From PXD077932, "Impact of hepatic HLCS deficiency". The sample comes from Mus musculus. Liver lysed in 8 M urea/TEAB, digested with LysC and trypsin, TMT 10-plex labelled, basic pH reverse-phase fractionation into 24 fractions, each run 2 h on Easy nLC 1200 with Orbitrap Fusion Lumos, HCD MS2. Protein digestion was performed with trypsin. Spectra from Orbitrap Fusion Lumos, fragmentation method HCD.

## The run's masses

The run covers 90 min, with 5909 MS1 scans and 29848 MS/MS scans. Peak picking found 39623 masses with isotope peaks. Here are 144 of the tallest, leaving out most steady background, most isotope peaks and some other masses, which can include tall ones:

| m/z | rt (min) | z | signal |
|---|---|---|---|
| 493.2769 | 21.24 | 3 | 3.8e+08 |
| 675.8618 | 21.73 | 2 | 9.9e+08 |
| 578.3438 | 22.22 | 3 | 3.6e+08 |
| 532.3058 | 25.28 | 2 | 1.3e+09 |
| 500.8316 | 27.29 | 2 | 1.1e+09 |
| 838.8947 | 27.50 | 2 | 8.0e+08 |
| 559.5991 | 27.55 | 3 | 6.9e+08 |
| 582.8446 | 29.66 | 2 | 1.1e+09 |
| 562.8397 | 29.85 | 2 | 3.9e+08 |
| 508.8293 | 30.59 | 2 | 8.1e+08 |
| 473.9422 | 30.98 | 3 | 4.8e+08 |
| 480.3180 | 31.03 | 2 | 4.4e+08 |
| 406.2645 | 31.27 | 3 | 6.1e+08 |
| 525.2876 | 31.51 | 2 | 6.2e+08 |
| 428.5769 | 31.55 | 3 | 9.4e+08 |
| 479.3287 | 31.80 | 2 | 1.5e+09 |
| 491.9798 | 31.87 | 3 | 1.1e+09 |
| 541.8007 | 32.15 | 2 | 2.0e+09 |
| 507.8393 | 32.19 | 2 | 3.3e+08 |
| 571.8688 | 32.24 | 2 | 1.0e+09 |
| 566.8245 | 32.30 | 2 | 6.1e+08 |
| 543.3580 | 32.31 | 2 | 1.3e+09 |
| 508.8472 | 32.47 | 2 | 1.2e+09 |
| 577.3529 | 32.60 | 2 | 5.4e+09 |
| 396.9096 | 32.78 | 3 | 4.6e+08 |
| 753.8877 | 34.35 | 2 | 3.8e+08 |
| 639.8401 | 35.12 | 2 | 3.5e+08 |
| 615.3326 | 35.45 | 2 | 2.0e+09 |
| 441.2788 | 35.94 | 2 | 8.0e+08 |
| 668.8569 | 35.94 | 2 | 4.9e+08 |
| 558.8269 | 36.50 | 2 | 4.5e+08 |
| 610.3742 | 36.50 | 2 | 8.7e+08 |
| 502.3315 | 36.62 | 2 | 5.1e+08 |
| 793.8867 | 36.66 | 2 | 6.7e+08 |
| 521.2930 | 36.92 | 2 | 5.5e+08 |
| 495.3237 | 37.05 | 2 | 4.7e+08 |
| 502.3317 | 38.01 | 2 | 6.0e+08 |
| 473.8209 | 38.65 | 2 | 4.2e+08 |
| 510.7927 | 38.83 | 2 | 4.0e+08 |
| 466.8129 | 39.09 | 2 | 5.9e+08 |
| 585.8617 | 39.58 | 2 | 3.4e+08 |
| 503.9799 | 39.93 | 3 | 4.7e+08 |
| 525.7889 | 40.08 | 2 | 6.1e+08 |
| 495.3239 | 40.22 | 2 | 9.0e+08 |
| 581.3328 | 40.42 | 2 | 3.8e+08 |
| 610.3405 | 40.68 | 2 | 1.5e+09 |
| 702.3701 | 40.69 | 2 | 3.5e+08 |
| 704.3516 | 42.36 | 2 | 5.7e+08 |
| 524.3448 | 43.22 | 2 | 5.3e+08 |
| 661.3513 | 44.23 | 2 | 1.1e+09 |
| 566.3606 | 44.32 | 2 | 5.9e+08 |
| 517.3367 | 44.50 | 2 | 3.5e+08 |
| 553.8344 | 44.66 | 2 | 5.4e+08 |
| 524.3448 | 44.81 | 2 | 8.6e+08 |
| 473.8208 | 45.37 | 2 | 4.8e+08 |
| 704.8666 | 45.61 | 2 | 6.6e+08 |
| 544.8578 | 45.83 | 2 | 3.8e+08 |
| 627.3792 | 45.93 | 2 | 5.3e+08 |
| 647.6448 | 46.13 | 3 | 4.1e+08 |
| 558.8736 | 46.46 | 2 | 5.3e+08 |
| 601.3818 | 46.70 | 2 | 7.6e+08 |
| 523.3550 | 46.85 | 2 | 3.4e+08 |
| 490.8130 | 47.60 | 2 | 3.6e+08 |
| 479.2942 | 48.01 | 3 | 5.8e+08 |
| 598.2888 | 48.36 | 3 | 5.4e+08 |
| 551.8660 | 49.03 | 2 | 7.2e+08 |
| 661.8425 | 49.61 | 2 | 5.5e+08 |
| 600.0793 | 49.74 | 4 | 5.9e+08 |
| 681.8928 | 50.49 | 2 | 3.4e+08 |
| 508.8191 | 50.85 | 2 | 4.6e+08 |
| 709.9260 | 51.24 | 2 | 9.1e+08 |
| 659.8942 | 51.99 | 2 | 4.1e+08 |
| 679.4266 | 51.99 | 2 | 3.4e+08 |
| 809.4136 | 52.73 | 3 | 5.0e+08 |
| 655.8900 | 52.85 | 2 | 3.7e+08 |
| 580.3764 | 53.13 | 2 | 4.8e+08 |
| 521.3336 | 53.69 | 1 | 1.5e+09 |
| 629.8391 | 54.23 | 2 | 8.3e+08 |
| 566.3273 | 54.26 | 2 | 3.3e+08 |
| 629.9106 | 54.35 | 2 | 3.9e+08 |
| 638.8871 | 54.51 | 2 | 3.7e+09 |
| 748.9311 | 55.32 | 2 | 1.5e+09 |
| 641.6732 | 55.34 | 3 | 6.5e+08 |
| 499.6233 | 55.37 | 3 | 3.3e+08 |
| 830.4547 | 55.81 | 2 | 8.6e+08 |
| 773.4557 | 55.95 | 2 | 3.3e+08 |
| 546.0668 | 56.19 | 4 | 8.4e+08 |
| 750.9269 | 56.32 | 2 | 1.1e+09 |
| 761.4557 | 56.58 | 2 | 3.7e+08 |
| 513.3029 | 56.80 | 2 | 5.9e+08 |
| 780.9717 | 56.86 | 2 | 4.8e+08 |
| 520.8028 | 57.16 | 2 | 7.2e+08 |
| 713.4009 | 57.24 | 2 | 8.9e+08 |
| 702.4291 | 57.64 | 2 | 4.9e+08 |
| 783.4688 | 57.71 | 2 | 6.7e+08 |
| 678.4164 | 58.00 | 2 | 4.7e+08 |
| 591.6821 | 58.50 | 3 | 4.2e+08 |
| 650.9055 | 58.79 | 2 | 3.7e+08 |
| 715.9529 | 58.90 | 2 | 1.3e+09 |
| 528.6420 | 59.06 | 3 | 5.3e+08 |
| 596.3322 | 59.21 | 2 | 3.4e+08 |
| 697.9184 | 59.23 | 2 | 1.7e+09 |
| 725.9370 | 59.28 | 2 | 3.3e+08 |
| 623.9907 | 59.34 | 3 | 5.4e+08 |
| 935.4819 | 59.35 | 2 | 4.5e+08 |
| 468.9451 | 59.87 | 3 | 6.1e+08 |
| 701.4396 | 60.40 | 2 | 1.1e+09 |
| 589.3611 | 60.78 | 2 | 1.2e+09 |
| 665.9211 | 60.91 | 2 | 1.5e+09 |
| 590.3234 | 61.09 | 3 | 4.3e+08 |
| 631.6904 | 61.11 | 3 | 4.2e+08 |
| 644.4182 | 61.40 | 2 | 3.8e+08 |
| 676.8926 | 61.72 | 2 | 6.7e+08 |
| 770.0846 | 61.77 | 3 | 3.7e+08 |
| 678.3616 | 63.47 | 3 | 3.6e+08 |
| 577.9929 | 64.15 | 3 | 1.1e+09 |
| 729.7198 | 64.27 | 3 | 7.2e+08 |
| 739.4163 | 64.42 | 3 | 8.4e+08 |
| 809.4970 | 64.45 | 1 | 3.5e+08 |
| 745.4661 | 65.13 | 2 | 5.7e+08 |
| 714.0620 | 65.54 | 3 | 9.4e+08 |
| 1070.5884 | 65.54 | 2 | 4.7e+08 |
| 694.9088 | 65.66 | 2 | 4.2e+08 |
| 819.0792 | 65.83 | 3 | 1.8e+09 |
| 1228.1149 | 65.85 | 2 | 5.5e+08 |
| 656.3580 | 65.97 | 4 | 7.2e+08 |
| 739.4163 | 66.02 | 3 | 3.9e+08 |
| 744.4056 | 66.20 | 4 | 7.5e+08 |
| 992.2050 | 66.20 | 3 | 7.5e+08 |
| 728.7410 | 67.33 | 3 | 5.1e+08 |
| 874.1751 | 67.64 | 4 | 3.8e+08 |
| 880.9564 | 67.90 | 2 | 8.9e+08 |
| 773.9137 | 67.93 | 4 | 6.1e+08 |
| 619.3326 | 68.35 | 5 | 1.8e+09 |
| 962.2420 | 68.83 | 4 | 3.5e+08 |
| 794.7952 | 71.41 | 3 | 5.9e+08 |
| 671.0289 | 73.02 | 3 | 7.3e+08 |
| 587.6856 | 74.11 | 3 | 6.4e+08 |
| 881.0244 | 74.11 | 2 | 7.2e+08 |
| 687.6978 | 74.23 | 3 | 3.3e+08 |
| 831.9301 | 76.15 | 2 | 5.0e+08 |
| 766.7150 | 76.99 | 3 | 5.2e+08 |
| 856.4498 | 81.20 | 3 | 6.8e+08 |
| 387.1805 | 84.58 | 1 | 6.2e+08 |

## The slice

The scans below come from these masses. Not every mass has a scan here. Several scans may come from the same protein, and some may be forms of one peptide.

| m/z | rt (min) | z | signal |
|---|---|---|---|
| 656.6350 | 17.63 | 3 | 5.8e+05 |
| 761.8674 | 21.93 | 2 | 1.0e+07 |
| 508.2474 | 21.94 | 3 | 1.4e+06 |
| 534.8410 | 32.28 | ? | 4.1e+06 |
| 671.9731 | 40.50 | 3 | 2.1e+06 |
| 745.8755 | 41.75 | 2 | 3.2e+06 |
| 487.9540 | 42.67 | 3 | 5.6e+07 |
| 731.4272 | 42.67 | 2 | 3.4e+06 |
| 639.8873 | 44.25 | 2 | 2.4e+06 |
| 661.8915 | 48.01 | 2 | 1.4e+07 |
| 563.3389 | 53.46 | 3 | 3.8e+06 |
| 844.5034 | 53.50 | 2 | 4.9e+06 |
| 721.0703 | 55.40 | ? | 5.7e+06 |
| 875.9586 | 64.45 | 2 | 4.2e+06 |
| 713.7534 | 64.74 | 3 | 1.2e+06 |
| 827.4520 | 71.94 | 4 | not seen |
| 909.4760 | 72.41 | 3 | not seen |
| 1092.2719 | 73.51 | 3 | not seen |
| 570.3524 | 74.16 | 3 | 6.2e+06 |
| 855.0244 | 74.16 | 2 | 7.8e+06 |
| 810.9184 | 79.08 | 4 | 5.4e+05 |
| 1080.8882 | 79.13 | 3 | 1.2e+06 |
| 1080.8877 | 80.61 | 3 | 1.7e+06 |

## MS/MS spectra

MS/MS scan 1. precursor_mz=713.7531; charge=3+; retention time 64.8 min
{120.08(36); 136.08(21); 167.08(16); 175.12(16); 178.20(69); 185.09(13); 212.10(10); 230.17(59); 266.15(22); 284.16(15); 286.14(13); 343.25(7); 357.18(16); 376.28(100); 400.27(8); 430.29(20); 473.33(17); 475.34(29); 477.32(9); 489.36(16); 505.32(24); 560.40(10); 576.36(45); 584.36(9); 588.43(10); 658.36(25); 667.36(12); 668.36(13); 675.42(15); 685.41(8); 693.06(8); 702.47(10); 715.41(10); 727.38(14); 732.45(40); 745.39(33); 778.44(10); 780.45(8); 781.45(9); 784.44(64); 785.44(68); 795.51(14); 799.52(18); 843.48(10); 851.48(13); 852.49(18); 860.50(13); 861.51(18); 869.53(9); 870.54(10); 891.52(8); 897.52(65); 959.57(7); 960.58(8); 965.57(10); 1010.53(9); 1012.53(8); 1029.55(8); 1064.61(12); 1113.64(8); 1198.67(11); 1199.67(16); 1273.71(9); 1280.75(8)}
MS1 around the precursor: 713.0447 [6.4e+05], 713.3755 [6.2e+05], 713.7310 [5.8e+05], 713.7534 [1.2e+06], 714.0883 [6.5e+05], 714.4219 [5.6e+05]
Candidate sequences:
1. [TMT6plex]-LSPGEALPSVVQGVAEK[TMT6plex]: 99%
From: Tensin-2 (Tns2, Q8CGB6)
Interpreted peaks: cleaved tag 230.17; internal PSV-H2O 266.15; internal PSV 284.16; b1 343.25; internal GVAE 357.18; y1 376.28; b2 430.29; y2 505.32; y3 576.36; b4 584.36; y4 675.42; y5 732.45; b6 784.44; y6-NH3 843.48; y6 860.50; a7 869.53; b7 897.52; y7 959.57; y7 isotope 960.58

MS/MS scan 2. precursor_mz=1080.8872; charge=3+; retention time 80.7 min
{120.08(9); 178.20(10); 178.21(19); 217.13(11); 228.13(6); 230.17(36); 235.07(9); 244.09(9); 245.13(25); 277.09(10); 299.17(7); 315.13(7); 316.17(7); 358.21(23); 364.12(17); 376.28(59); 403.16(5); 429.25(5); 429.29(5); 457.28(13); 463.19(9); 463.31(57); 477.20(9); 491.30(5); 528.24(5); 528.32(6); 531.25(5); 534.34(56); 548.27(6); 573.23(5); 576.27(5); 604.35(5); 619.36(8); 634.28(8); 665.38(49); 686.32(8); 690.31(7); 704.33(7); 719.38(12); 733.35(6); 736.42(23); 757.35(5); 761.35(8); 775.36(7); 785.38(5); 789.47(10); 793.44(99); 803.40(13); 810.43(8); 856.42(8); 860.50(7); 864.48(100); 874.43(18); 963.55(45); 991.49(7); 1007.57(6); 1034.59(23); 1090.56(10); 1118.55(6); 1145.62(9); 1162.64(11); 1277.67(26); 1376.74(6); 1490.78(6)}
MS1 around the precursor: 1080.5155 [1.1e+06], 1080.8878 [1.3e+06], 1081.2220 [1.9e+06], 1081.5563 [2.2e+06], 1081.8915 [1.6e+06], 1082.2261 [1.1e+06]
Candidate sequences:
1. VSM[Oxidation]ELGGLAPFIVFDSANVDQAVAGAMASK[TMT6plex]: 99%
From: Succinate-semialdehyde dehydrogenase, mitochondrial (Aldh5a1, Q8BWF0)
Interpreted peaks: imm F 120.08; internal PF-CO 217.13; internal LGG 228.13; cleaved tag 230.17; internal SM[Oxidation] 235.07; internal DQ 244.09; internal PF 245.13; internal M[Oxidation]E 277.09; internal QAV 299.17; internal DQA 315.13; internal APF 316.17; internal PFI 358.21; internal SM[Oxidation]E 364.12; y1 376.28; internal LAPF 429.25; internal PFIV 457.28; b4 463.19; y2 463.31; internal SM[Oxidation]EL 477.20; y3 534.34; a5 548.27; b5 576.27; internal PFIVF 604.35; y4 665.38; b7 690.31; internal PFIVFD 719.38; y5 736.42; b8-H2O 785.38; y6 793.44; b8 803.40; b9-CH4SO 810.43; b9-H2O 856.42; y7 864.48; b9 874.43; y8 963.55; y9 1034.59; a11 1090.56; b11 1118.55; y10-NH3 1145.62; y10 1162.64; y11 1277.67; y12 1376.74; y13 1490.78

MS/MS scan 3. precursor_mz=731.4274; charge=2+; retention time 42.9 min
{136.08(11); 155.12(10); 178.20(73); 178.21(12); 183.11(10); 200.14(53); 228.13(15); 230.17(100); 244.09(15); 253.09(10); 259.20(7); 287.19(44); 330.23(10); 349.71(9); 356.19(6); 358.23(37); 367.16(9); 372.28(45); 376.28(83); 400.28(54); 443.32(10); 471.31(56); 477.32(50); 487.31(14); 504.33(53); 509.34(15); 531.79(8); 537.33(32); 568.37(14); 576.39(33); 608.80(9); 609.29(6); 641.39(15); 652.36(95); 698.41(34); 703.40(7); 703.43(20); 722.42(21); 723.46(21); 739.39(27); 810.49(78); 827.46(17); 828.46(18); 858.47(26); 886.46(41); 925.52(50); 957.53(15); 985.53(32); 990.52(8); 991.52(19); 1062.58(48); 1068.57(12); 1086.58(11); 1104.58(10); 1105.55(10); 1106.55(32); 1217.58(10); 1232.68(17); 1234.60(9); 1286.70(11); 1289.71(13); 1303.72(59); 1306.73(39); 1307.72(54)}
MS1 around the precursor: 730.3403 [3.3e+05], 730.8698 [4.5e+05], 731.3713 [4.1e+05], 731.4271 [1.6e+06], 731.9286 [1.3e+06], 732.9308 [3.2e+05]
Candidate sequences:
1. [TMT6plex]-GIHDSFVTK[TMT6plex]: 99%
From: Succinate-semialdehyde dehydrogenase, mitochondrial (Aldh5a1, Q8BWF0)
Interpreted peaks: cleaved tag 230.17; internal HD 253.09; a1 259.20; b1 287.19; a2 372.28; y1 376.28; b2 400.28; y2 477.32; a3 509.34; y7++ 531.79; b3 537.33; y3 576.39; b4 652.36; parent-H2O++ 722.42; y4 723.46; b5 739.39; y5 810.49; a6 858.47; b6 886.46; y6 925.52; a7 957.53; b7 985.53; y7 1062.58; b8-H2O 1068.57; b8 1086.58

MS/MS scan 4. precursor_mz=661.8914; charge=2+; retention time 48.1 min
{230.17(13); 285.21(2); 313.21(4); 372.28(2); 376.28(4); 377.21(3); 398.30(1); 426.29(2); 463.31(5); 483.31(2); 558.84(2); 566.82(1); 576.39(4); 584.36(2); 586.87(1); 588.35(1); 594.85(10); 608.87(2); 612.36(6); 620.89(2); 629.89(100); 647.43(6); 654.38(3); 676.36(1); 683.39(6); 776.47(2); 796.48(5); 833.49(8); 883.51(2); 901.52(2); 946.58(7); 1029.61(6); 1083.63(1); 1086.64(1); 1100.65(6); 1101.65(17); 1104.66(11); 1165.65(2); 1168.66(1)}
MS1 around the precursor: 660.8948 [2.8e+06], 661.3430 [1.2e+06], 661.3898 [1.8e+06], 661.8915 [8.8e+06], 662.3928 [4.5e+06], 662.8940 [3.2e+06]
Candidate sequences:
1. [TMT6plex]-M[Oxidation]LGEALSK[TMT6plex]: 99%
From: Prohibitin-2 (Phb2, O35129)
Interpreted peaks: cleaved tag 230.17; y1 376.28; b1 377.21; b2-CH4SO 426.29; y2 463.31; b3-CH4SO 483.31; y3 576.39; b4-CH4SO 612.36; parent-CH4SO++ 629.89; y4 647.43; b4 676.36; b5-CH4SO 683.39; y5 776.47; b6-CH4SO 796.48; y6 833.49; b7-CH4SO 883.51; y7 946.58

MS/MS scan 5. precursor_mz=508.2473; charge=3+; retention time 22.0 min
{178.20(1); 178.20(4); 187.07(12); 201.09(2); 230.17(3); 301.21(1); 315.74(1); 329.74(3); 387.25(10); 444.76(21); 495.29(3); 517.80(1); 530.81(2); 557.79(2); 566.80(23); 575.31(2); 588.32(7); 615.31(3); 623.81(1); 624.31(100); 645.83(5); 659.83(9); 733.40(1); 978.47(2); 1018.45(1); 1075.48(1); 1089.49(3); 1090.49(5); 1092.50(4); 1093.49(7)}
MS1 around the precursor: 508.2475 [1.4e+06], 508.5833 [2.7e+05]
Candidate sequences:
1. [TMT6plex]-AK[TMT6plex]DDEDDAEG: 99%
From: UPF0688 protein C1orf174 homolog (Q80WR5)
Interpreted peaks: y2-H2O 187.07; internal AE 201.09; cleaved tag 230.17; b1 301.21; b2++ 329.74; b3++ 387.25; b4++ 444.76; b6-H2O++ 557.79; b6++ 566.80; internal K[TMT6plex]DD 588.32; b7-H2O++ 615.31; b7++ 624.31; b8++ 659.83

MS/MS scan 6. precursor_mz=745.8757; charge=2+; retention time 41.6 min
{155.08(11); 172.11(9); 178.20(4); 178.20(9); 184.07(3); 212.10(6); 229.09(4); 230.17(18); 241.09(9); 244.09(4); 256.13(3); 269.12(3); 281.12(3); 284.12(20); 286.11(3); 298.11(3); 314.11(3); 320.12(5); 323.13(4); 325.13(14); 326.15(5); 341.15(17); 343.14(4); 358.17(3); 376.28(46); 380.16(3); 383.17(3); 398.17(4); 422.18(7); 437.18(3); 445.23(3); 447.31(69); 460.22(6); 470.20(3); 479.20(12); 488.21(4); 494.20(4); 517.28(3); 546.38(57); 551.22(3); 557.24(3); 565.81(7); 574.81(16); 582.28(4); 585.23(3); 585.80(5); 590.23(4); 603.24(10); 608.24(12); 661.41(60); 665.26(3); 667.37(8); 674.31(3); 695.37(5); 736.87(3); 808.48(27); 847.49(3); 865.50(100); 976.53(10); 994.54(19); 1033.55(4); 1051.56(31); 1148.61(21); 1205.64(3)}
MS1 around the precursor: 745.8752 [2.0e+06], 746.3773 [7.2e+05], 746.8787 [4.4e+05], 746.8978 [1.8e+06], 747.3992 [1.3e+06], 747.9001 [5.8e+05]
Candidate sequences:
1. GGGGGGPGEGFDVAK[TMT6plex]: 99%
From: Developmentally-regulated GTP-binding protein 1 (Drg1, P32233)
Interpreted peaks: internal GP 155.08; internal GGP 212.10; b4 229.09; cleaved tag 230.17; internal GEG 244.09; internal GGGP 269.12; internal PGE 284.12; b5 286.11; internal GFD 320.12; b6-H2O 325.13; internal GPGE 341.15; b6 343.14; y1 376.28; b7-H2O 422.18; y2 447.31; b8-H2O 479.20; internal PGEGF 488.21; y8-H2O++ 517.28; y3 546.38; y9-H2O++ 565.81; y9++ 574.81; internal PGEGFD 603.24; b9-H2O 608.24; y4 661.41; b10-H2O 665.26; parent-H2O++ 736.87; y5 808.48; y6-H2O 847.49; y6 865.50; y7-H2O 976.53; y7 994.54; y8-H2O 1033.55; y8 1051.56; y9 1148.61; y10 1205.64

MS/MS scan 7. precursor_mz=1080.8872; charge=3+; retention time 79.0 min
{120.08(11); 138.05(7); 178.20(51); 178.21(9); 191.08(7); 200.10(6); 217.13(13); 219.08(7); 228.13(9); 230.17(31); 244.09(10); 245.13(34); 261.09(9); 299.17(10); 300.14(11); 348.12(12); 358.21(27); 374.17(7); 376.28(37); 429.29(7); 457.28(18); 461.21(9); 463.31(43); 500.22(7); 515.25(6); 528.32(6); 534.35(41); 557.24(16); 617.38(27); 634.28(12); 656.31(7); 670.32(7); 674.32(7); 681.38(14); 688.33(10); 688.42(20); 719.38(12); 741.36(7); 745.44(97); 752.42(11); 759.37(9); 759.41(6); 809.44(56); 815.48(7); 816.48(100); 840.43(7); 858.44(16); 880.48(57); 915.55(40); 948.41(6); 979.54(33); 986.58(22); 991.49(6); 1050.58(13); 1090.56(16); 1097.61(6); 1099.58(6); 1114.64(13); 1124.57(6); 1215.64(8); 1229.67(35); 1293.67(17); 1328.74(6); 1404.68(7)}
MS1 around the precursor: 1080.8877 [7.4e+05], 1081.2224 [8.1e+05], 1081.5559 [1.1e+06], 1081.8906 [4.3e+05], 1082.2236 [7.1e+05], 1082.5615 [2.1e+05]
Same precursor as scan 2, but 2 min earlier. A modification may sit on another residue here, which would move the fragments between the two sites. Shared peaks include that scan's y1, y2 and y3.
Candidate sequences:
1. VSMELGGLAPFIVFDSANVDQAVAGAM[Oxidation]ASK[TMT6plex]: 90%
From: Succinate-semialdehyde dehydrogenase, mitochondrial (Aldh5a1, Q8BWF0)
Interpreted peaks: imm F 120.08; internal AGA 200.10; internal LGG 228.13; cleaved tag 230.17; internal QAV 299.17; b3-H2O 300.14; internal SME 348.12; internal PFI 358.21; internal MEL 374.17; y1 376.28; internal PFIV 457.28; internal SMEL 461.21; y2 463.31; y3 534.35; y4-CH4SO 617.38; b7-H2O 656.31; b7 674.32; y4 681.38; y5-CH4SO 688.42; internal PFIVFD 719.38; y6-CH4SO 745.44; y5 752.42; y6 809.44; y7-CH4SO 816.48; b9-H2O 840.43; b9 858.44; y7 880.48; y8-CH4SO 915.55; y8 979.54; y9-CH4SO 986.58; y9 1050.58; y10-CH4SO 1114.64; b12 1215.64; y11-CH4SO 1229.67; y11 1293.67; y12-CH4SO 1328.74

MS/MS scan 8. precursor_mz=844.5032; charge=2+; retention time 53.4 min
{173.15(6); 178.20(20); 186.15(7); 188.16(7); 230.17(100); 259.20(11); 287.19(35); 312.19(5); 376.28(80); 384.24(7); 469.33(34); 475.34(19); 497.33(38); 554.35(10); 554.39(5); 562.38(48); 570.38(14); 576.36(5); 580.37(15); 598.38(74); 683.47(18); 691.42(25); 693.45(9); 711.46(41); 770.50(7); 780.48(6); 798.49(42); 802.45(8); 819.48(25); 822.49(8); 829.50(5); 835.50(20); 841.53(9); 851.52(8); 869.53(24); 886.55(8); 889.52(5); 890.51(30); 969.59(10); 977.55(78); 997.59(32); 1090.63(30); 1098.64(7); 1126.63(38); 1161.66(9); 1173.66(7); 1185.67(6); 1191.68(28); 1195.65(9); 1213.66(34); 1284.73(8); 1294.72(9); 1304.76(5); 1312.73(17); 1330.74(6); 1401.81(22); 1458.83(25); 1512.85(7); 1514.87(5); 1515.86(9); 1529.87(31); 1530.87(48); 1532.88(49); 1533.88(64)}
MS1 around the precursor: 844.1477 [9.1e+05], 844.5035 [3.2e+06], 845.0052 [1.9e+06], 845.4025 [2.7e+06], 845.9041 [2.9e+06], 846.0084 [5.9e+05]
Candidate sequences:
1. [TMT6plex]-GPLTISAQESVK[TMT6plex]: 99%
From: Intersectin-1 (Itsn1, Q9Z0R4)
Interpreted peaks: cleaved tag 230.17; a1 259.20; b1 287.19; internal PLT 312.19; y1 376.28; b2 384.24; a3 469.33; y2 475.34; b3 497.33; y3 562.38; a4 570.38; b4-H2O 580.37; b4 598.38; a5 683.47; y4 691.42; b5-H2O 693.45; b5 711.46; a6 770.50; b6-H2O 780.48; b6 798.49; y5-NH3 802.45; y5 819.48; parent-H2O++ 835.50; a7 841.53; b7-H2O 851.52; b7 869.53; y6 890.51; a8 969.59; y7 977.55; b8 997.59; y8 1090.63; a9 1098.64; b9 1126.63; y9-H2O 1173.66; a10 1185.67; y9 1191.68; b10-H2O 1195.65; b10 1213.66; a11 1284.73; b11-H2O 1294.72; y10 1304.76; b11 1312.73; y11 1401.81

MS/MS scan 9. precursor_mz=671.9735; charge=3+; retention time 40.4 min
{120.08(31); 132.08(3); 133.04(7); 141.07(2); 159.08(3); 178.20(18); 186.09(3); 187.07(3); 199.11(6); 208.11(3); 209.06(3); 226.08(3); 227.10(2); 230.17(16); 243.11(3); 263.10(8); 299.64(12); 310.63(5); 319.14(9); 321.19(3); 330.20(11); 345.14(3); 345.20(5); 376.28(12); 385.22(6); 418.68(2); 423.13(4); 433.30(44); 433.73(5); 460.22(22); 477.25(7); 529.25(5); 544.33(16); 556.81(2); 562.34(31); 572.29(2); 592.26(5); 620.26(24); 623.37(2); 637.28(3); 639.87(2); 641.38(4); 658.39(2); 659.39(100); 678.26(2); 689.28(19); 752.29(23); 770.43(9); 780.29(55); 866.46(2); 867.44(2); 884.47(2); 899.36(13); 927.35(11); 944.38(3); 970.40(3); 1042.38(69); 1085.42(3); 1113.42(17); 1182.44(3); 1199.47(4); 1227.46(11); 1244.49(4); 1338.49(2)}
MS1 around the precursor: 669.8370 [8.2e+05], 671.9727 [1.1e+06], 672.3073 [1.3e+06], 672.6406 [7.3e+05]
Candidate sequences:
1. [TMT6plex]-DDC[Carbamidomethyl]C[Carbamidomethyl]FDANQPEGK[TMT6plex]: 99%
From: Disintegrin and metalloproteinase domain-containing protein 10 (Adam10, O35598)
Interpreted peaks: imm F 120.08; imm C(cam) 133.04; internal DA-CO 159.08; internal AN 186.09; internal DA 187.07; internal PE-CO 199.11; internal PE 227.10; cleaved tag 230.17; internal NQ 243.11; internal FD 263.10; y4-H2O++ 321.19; y4++ 330.20; b1 345.20; y1 376.28; y5-H2O++ 385.22; internal C[Carbamidomethyl]FD 423.13; y2 433.30; b2 460.22; y3-H2O 544.33; y3 562.34; a3 592.26; b3 620.26; y4-H2O 641.38; y4 659.39; a4 752.29; y5-NH3 770.43; b4 780.29; y6-NH3 884.47; a5 899.36; b5 927.35; b6 1042.38; a7 1085.42; b7 1113.42; a8 1199.47; b8 1227.46; b9-NH3 1338.49

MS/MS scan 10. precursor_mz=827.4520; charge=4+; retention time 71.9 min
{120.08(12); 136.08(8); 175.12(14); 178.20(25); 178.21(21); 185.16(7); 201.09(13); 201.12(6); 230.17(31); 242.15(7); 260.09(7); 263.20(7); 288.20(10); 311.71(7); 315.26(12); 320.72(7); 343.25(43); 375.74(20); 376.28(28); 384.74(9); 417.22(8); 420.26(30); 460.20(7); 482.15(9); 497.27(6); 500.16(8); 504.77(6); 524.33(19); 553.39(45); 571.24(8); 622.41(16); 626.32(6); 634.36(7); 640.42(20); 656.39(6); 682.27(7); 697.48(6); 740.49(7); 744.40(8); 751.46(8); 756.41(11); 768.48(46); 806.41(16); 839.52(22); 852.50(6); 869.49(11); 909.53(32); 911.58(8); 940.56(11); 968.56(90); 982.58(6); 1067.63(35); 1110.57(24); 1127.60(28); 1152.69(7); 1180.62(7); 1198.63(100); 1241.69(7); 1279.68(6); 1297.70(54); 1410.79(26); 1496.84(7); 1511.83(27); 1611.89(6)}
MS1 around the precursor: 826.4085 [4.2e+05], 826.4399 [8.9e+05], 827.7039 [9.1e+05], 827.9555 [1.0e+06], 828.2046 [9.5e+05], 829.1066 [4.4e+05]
Candidate sequences:
1. [TMT6plex]-IPLSQAEVIQEGSDVTLVAW[Dioxidation]GTQVHVIR: 90%
From: 2-oxoisovalerate dehydrogenase subunit beta, mitochondrial (Bckdhb, Q6P3A8)
Interpreted peaks: y1 175.12; internal AE 201.09; internal LS 201.12; cleaved tag 230.17; internal IQ 242.15; internal GSD 260.09; y2 288.20; a1 315.26; b1 343.25; internal PLSQA 497.27; y4 524.33; b3 553.39; b4-H2O 622.41; internal PLSQAE 626.32; b4 640.42; a5 740.49; y6 751.46; b5 768.48; b6 839.52; y7 852.50; y8 909.53; a7 940.56; b7 968.56; b8 1067.63; y9-NH3 1110.57; y9 1127.60; y10-H2O 1180.62; y10 1198.63; y11-H2O 1279.68; y11 1297.70; y12 1410.79; y13 1511.83

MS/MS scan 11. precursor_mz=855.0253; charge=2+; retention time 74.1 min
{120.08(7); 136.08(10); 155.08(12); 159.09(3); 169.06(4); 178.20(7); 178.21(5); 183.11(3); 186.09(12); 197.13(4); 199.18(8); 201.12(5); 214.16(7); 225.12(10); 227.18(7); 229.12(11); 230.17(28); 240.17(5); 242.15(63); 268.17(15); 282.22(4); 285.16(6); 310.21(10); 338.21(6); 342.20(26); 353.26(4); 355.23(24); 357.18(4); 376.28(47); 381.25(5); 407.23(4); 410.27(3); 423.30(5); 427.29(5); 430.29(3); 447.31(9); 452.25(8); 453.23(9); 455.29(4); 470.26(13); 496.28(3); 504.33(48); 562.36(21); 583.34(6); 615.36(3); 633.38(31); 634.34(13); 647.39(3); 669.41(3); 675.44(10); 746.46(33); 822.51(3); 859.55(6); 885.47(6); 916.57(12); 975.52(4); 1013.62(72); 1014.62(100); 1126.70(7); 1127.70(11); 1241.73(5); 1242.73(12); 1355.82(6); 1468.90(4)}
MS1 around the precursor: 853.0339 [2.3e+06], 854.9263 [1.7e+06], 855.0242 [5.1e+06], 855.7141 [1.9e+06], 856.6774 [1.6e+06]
Candidate sequences:
1. IQLLDLPGIIEGAK[TMT6plex]: 99%
From: Developmentally-regulated GTP-binding protein 1 (Drg1, P32233)
Interpreted peaks: internal PG 155.08; internal LL-CO 199.18; internal LD-CO 201.12; a2 214.16; b2-NH3 225.12; internal LL 227.18; internal LD 229.12; cleaved tag 230.17; b2 242.15; internal LPG 268.17; b3-NH3 338.21; internal LLD 342.20; b3 355.23; y1 376.28; internal LPGI 381.25; y2-NH3 430.29; y2 447.31; internal LLDL 455.29; internal QLLD 470.26; y3 504.33; b5 583.34; y4-H2O 615.36; y4 633.38; y5 746.46; y6 859.55; y7 916.57; y8 1013.62; y9 1126.70; y10 1241.73

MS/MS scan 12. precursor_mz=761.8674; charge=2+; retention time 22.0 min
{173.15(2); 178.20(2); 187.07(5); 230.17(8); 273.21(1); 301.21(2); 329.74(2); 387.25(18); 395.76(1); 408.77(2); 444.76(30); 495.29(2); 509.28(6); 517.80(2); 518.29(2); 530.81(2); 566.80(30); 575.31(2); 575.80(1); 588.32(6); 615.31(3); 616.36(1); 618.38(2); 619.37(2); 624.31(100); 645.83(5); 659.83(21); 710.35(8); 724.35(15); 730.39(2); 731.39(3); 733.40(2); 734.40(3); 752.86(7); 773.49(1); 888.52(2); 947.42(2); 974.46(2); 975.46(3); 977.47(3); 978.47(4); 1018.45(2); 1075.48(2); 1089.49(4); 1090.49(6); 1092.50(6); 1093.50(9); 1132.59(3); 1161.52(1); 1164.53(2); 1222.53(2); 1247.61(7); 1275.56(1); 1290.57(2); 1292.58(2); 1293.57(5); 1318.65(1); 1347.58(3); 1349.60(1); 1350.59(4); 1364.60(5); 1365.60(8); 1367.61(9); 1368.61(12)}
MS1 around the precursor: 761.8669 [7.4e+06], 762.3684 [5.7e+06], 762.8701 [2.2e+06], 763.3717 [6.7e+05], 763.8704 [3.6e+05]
The same neutral mass as scan 5, at another charge and at about the same time. Shared peaks include that scan's b1, b6++, b7++ and b8++.
Candidate sequences:
1. [TMT6plex]-AK[TMT6plex]DDEDDAEG: 99%
From: UPF0688 protein C1orf174 homolog (Q80WR5)
Interpreted peaks: y2-H2O 187.07; cleaved tag 230.17; a1 273.21; b1 301.21; b5++ 509.28; b6++ 566.80; internal K[TMT6plex]DD 588.32; b7-H2O++ 615.31; b7++ 624.31; b8++ 659.83; b9++ 724.35; parent-H2O++ 752.86; b3 773.49; b4 888.52; b6 1132.59; y9 1222.53; b7 1247.61; b8 1318.65

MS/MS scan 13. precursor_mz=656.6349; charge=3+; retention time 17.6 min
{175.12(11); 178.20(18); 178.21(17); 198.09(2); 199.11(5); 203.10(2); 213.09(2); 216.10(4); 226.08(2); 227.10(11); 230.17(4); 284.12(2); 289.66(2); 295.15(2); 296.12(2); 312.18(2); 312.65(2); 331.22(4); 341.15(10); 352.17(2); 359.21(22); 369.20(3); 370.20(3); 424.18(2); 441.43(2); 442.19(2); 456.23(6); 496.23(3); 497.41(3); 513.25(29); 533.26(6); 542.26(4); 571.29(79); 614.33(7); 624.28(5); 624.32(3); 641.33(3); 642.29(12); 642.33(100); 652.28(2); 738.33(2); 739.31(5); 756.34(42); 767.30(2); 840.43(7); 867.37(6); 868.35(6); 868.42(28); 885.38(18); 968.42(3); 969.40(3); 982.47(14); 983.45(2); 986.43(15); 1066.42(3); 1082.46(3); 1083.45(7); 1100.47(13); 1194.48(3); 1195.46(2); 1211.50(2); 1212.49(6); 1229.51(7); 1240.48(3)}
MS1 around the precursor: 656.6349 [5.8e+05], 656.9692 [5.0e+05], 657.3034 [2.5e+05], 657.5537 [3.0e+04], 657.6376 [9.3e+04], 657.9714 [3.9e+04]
Candidate sequences:
1. [TMT6plex]-EPDAPENTENEGSGHR: 99%
From: Uncharacterized protein C9orf85 homolog (Q9CQ90)
Interpreted peaks: y1 175.12; internal NT-H2O 198.09; internal PE-CO 199.11; internal PD 213.09; internal NT 216.10; internal PE 227.10; cleaved tag 230.17; internal PDA 284.12; y2-NH3 295.15; y2 312.18; y6-H2O++ 312.65; a1 331.22; internal PEN 341.15; y3-NH3 352.17; b1 359.21; y3 369.20; internal PENT 442.19; y4 456.23; y5-NH3 496.23; y5 513.25; b3 571.29; a4 614.33; y6-H2O 624.28; b4-H2O 624.32; y6 642.29; b4 642.33; y7-H2O 738.33; y7-NH3 739.31; y7 756.34; a6 840.43; y8-H2O 867.37; y8-NH3 868.35; b6 868.42; y8 885.38; y9-H2O 968.42; y9-NH3 969.40; b7 982.47; y9 986.43; y10-H2O 1082.46; y10-NH3 1083.45; y10 1100.47; y11-H2O 1211.50; y11-NH3 1212.49; y11 1229.51

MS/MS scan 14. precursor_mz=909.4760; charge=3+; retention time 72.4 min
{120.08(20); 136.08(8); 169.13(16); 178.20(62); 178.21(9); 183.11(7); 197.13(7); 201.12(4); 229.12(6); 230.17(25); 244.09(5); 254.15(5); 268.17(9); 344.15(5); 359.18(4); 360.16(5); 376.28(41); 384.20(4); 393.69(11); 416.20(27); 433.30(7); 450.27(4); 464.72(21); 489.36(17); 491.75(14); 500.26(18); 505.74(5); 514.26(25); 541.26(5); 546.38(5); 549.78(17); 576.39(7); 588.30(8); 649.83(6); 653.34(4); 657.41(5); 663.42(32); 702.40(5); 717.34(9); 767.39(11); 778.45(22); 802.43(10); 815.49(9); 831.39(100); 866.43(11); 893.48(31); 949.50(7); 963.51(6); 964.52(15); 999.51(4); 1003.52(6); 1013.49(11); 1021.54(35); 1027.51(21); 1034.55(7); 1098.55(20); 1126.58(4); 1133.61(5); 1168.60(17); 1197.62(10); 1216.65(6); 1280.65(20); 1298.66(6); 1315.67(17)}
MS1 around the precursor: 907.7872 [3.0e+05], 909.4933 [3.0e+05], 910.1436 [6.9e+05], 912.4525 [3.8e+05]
Candidate sequences:
1. [TMT6plex]-GPGM[Oxidation]ENPVAVTIFFGAN[Deamidated]DSSLK[TMT6plex]: 70%
2. [TMT6plex]-GP[Oxidation]GMENPVAVTIFFGAN[Deamidated]DSSLK[TMT6plex]: 30%
Too few site-determining ions to place the modification firmly.
From: Isoamyl acetate-hydrolyzing esterase 1 homolog (Iah1, Q9DB29)
Interpreted peaks (first sequence): imm F 120.08; internal PV-CO 169.13; internal VT-H2O 183.11; internal PV 197.13; internal VT 201.12; cleaved tag 230.17; internal EN 244.09; internal PVA 268.17; y1 376.28; y2 489.36; y3 576.39; b4 588.30; b5-CH4SO 653.34; y4 663.42; b5 717.34; b6-CH4SO 767.39; y5 778.45; b6 831.39; y6 893.48; b8-CH4SO 963.51; y7 964.52; a8 999.51; y8-H2O 1003.52; y8 1021.54; b8 1027.51; b9-CH4SO 1034.55; b9 1098.55; b10-CH4SO 1133.61; y9 1168.60; b10 1197.62; b11-H2O 1280.65; b11 1298.66; y10 1315.67

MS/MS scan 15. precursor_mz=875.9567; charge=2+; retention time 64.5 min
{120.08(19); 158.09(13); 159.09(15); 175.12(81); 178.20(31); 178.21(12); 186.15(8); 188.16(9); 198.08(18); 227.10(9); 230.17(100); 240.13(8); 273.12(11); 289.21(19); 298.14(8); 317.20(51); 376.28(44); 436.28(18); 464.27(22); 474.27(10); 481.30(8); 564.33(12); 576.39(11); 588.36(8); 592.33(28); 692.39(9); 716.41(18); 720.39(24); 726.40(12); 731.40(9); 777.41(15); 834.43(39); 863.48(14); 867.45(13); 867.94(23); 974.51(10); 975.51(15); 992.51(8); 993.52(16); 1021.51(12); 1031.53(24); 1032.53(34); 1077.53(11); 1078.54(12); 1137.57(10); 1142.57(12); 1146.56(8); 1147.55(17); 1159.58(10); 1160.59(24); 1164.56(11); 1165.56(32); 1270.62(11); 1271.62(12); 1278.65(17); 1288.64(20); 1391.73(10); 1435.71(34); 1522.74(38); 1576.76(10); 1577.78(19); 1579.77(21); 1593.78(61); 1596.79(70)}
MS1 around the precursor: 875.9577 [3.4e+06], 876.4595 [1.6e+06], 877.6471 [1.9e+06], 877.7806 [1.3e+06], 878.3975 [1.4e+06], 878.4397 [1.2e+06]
Candidate sequences:
1. [TMT6plex]-SFQQGGWGSLLADR: 99%
From: Isoamyl acetate-hydrolyzing esterase 1 homolog (Iah1, Q9DB29)
Interpreted peaks: imm F 120.08; y1-NH3 158.09; imm W 159.09; y1 175.12; cleaved tag 230.17; y2-NH3 273.12; a1 289.21; b1 317.20; a2 436.28; b2 464.27; y4 474.27; a3 564.33; b3 592.33; a4 692.39; b4 720.39; y7 731.40; b5 777.41; b6 834.43; y9 974.51; y10 1031.53; b8 1077.53; b8 isotope 1078.54; y11-NH3 1142.57; b9-H2O 1146.56; y11 1159.58; b9 1164.56; y12-NH3 1270.62; y12-NH3 isotope 1271.62

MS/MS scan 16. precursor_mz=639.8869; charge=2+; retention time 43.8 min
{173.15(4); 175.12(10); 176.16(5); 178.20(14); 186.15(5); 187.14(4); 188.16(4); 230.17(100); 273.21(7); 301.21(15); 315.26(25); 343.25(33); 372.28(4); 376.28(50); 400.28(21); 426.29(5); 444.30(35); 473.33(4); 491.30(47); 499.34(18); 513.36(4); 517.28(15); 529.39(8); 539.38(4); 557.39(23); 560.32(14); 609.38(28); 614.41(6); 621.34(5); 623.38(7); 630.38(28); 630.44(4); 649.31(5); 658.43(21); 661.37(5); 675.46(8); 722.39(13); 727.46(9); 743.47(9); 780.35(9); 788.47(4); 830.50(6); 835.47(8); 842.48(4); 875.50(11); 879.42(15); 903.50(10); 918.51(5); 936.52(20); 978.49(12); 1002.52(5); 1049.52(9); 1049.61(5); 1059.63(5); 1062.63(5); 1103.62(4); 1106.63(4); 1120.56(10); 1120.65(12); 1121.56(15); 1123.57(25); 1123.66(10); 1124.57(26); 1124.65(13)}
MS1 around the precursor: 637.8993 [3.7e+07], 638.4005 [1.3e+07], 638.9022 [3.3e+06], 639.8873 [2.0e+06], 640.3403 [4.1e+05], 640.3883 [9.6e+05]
Candidate sequences:
1. [TMT6plex]-LTLGSSDK[TMT6plex]: 50%
2. [TMT6plex]-LLTGSSDK[TMT6plex]: 25%
The order of two neighbouring residues is in doubt.
Interpreted peaks (first sequence): cleaved tag 230.17; a1 315.26; b1 343.25; y1 376.28; b2-H2O 426.29; b2 444.30; y2 491.30; a3 529.39; b3-H2O 539.38; b3 557.39; y3-H2O 560.32; b4 614.41; y5 722.39; b6 788.47; y6 835.47; a7 875.50; b7 903.50; y7-H2O 918.51; y7 936.52

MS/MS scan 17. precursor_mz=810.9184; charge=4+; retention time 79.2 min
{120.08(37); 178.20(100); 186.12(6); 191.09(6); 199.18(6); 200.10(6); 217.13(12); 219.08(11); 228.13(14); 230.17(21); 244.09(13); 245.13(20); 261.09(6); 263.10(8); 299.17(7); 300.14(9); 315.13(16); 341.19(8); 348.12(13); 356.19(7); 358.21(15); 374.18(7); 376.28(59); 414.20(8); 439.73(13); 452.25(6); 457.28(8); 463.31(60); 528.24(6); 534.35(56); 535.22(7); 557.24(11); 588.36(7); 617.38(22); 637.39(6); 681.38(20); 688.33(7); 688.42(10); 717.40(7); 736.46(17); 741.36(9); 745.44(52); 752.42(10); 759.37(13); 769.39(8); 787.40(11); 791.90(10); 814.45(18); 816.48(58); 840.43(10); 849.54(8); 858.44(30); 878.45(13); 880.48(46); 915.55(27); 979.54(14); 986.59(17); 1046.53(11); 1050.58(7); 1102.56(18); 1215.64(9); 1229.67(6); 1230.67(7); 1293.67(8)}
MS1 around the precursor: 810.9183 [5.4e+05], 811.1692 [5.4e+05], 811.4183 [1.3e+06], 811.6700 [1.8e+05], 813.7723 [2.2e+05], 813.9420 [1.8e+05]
Same neutral mass as scan 2, at another charge, but 2 min earlier. A modification may sit on another residue here, which would move the fragments between the two sites. Shared peaks include scan 2's y1, y2 and y3.
Candidate sequences:
1. VSMELGGLAPFIVFDSANVDQAVAGAM[Oxidation]ASK[TMT6plex]: 90%
From: Succinate-semialdehyde dehydrogenase, mitochondrial (Aldh5a1, Q8BWF0)
Interpreted peaks: imm F 120.08; internal AGA 200.10; internal LGG 228.13; cleaved tag 230.17; internal QAV 299.17; b3-H2O 300.14; internal DQA 315.13; y4++ 341.19; internal SME 348.12; internal PFI 358.21; internal MEL 374.18; y1 376.28; internal VDQA 414.20; internal PFIV 457.28; y2 463.31; y3 534.35; y4-CH4SO 617.38; y4 681.38; y5-CH4SO 688.42; y6-CH4SO 745.44; y5 752.42; b8-H2O 769.39; b8 787.40; y7-CH4SO 816.48; b9-H2O 840.43; b9 858.44; y7 880.48; y8-CH4SO 915.55; y8 979.54; y9-CH4SO 986.59; y9 1050.58; b11 1102.56; b12 1215.64; y11-CH4SO 1229.67; y11-CH4SO isotope 1230.67; y11 1293.67

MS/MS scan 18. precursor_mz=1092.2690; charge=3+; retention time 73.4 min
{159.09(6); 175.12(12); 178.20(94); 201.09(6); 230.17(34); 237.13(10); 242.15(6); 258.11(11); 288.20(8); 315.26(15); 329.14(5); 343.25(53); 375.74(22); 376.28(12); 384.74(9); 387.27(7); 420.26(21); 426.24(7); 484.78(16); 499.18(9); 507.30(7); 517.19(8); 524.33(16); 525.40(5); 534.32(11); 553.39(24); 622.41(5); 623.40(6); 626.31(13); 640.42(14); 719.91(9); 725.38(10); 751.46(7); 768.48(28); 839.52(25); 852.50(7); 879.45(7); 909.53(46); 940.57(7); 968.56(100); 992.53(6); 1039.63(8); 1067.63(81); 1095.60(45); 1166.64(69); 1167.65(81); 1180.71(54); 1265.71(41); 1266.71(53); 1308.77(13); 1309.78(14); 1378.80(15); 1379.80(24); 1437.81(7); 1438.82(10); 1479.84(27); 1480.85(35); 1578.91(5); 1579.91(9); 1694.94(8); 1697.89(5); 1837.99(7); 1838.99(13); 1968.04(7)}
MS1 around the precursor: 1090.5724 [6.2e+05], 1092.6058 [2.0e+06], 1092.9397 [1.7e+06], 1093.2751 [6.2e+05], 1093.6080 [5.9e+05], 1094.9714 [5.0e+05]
Relative to scan 10, this peptide measures about 31.99 Da lighter. The peaks in common include that scan's b7, b8, y1, y2, y4, y6, y7 and y8. Moved by the same mass: scan 10's y9 to 1095.60, y10 to 1166.64, y11 to 1265.71, y12 to 1378.80, y13 to 1479.84.
Candidate sequences:
1. [TMT6plex]-IPLSQAEVIQEGSDVTLVAWGTQVHVIR: 99%
From: 2-oxoisovalerate dehydrogenase subunit beta, mitochondrial (Bckdhb, Q6P3A8)
Interpreted peaks: imm W 159.09; y1 175.12; internal AE 201.09; cleaved tag 230.17; internal VH 237.13; internal IQ 242.15; internal QE 258.11; y2 288.20; a1 315.26; internal QAE 329.14; b1 343.25; y3 387.27; internal PLSQ 426.24; y4-NH3 507.30; y4 524.33; a3 525.40; b3 553.39; b4-H2O 622.41; y5 623.40; internal PLSQAE 626.31; b4 640.42; y6 751.46; b5 768.48; b6 839.52; y7 852.50; y8 909.53; a7 940.57; b7 968.56; a8 1039.63; b8 1067.63; y9 1095.60; y10 1166.64; y10 isotope 1167.65; b9 1180.71; y11 1265.71; y11 isotope 1266.71; b10 1308.77; b10 isotope 1309.78; y12 1378.80; y12 isotope 1379.80; b11 1437.81; b11 isotope 1438.82; y13 1479.84; y13 isotope 1480.85; y14 1578.91; y14 isotope 1579.91; y17 1837.99; y17 isotope 1838.99

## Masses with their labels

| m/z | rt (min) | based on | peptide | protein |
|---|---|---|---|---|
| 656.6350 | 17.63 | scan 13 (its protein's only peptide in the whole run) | [TMT6plex]-EPDAPENTENEGSGHR | Uncharacterized protein C9orf85 homolog (Q9CQ90) (rests on one peptide) |
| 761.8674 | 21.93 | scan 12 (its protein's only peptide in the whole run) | [TMT6plex]-AK[TMT6plex]DDEDDAEG | UPF0688 protein C1orf174 homolog (Q80WR5) (rests on one peptide) |
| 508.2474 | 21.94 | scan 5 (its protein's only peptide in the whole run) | [TMT6plex]-AK[TMT6plex]DDEDDAEG | UPF0688 protein C1orf174 homolog (Q80WR5) (rests on one peptide) |
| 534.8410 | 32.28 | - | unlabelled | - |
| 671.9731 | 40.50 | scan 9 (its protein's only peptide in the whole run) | [TMT6plex]-DDC[Carbamidomethyl]C[Carbamidomethyl]FDANQPEGK[TMT6plex] | Adam10 (rests on one peptide) |
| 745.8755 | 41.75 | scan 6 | GGGGGGPGEGFDVAK[TMT6plex] | Drg1 |
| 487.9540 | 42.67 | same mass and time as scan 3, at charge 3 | [TMT6plex]-GIHDSFVTK[TMT6plex] | Aldh5a1 |
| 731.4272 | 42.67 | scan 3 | [TMT6plex]-GIHDSFVTK[TMT6plex] | Aldh5a1 |
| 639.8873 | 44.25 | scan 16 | [TMT6plex]-LTLGSSDK[TMT6plex] (uncertain) | - |
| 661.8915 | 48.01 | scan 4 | [TMT6plex]-M[Oxidation]LGEALSK[TMT6plex] | Phb2 |
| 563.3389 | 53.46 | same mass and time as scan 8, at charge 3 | [TMT6plex]-GPLTISAQESVK[TMT6plex] | Itsn1 |
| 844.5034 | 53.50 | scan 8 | [TMT6plex]-GPLTISAQESVK[TMT6plex] | Itsn1 |
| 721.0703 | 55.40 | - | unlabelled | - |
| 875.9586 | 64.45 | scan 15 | [TMT6plex]-SFQQGGWGSLLADR | Iah1 |
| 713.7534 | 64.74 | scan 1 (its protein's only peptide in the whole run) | [TMT6plex]-LSPGEALPSVVQGVAEK[TMT6plex] | Tns2 (rests on one peptide) |
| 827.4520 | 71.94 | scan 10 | [TMT6plex]-IPLSQAEVIQEGSDVTLVAW[Dioxidation]GTQVHVIR | Bckdhb |
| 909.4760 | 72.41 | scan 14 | [TMT6plex]-GPGM[Oxidation]ENPVAVTIFFGAN[Deamidated]DSSLK[TMT6plex] (site uncertain) | Iah1 |
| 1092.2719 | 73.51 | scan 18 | [TMT6plex]-IPLSQAEVIQEGSDVTLVAWGTQVHVIR | Bckdhb |
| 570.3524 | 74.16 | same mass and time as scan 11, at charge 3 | IQLLDLPGIIEGAK[TMT6plex] | Drg1 |
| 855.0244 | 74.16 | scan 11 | IQLLDLPGIIEGAK[TMT6plex] | Drg1 |
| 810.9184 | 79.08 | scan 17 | VSMELGGLAPFIVFDSANVDQAVAGAM[Oxidation]ASK[TMT6plex] | Aldh5a1 |
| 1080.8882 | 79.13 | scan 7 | VSMELGGLAPFIVFDSANVDQAVAGAM[Oxidation]ASK[TMT6plex] | Aldh5a1 |
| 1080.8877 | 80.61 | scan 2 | VSM[Oxidation]ELGGLAPFIVFDSANVDQAVAGAMASK[TMT6plex] | Aldh5a1 |

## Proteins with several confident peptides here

- Scans 2, 3, 7 and 17: 2 peptides of Succinate-semialdehyde dehydrogenase, mitochondrial (Aldh5a1, Q8BWF0). These scans cover residues 291-320 and 339-347 of its 523 residues.
- Scans 6 and 11: 2 peptides of Developmentally-regulated GTP-binding protein 1 (Drg1, P32233). These scans cover residues 47-61 and 113-126 of its 367 residues.
- Scans 14 and 15: 2 peptides of Isoamyl acetate-hydrolyzing esterase 1 homolog (Iah1, Q9DB29). These scans cover residues 29-42 and 73-94 of its 249 residues.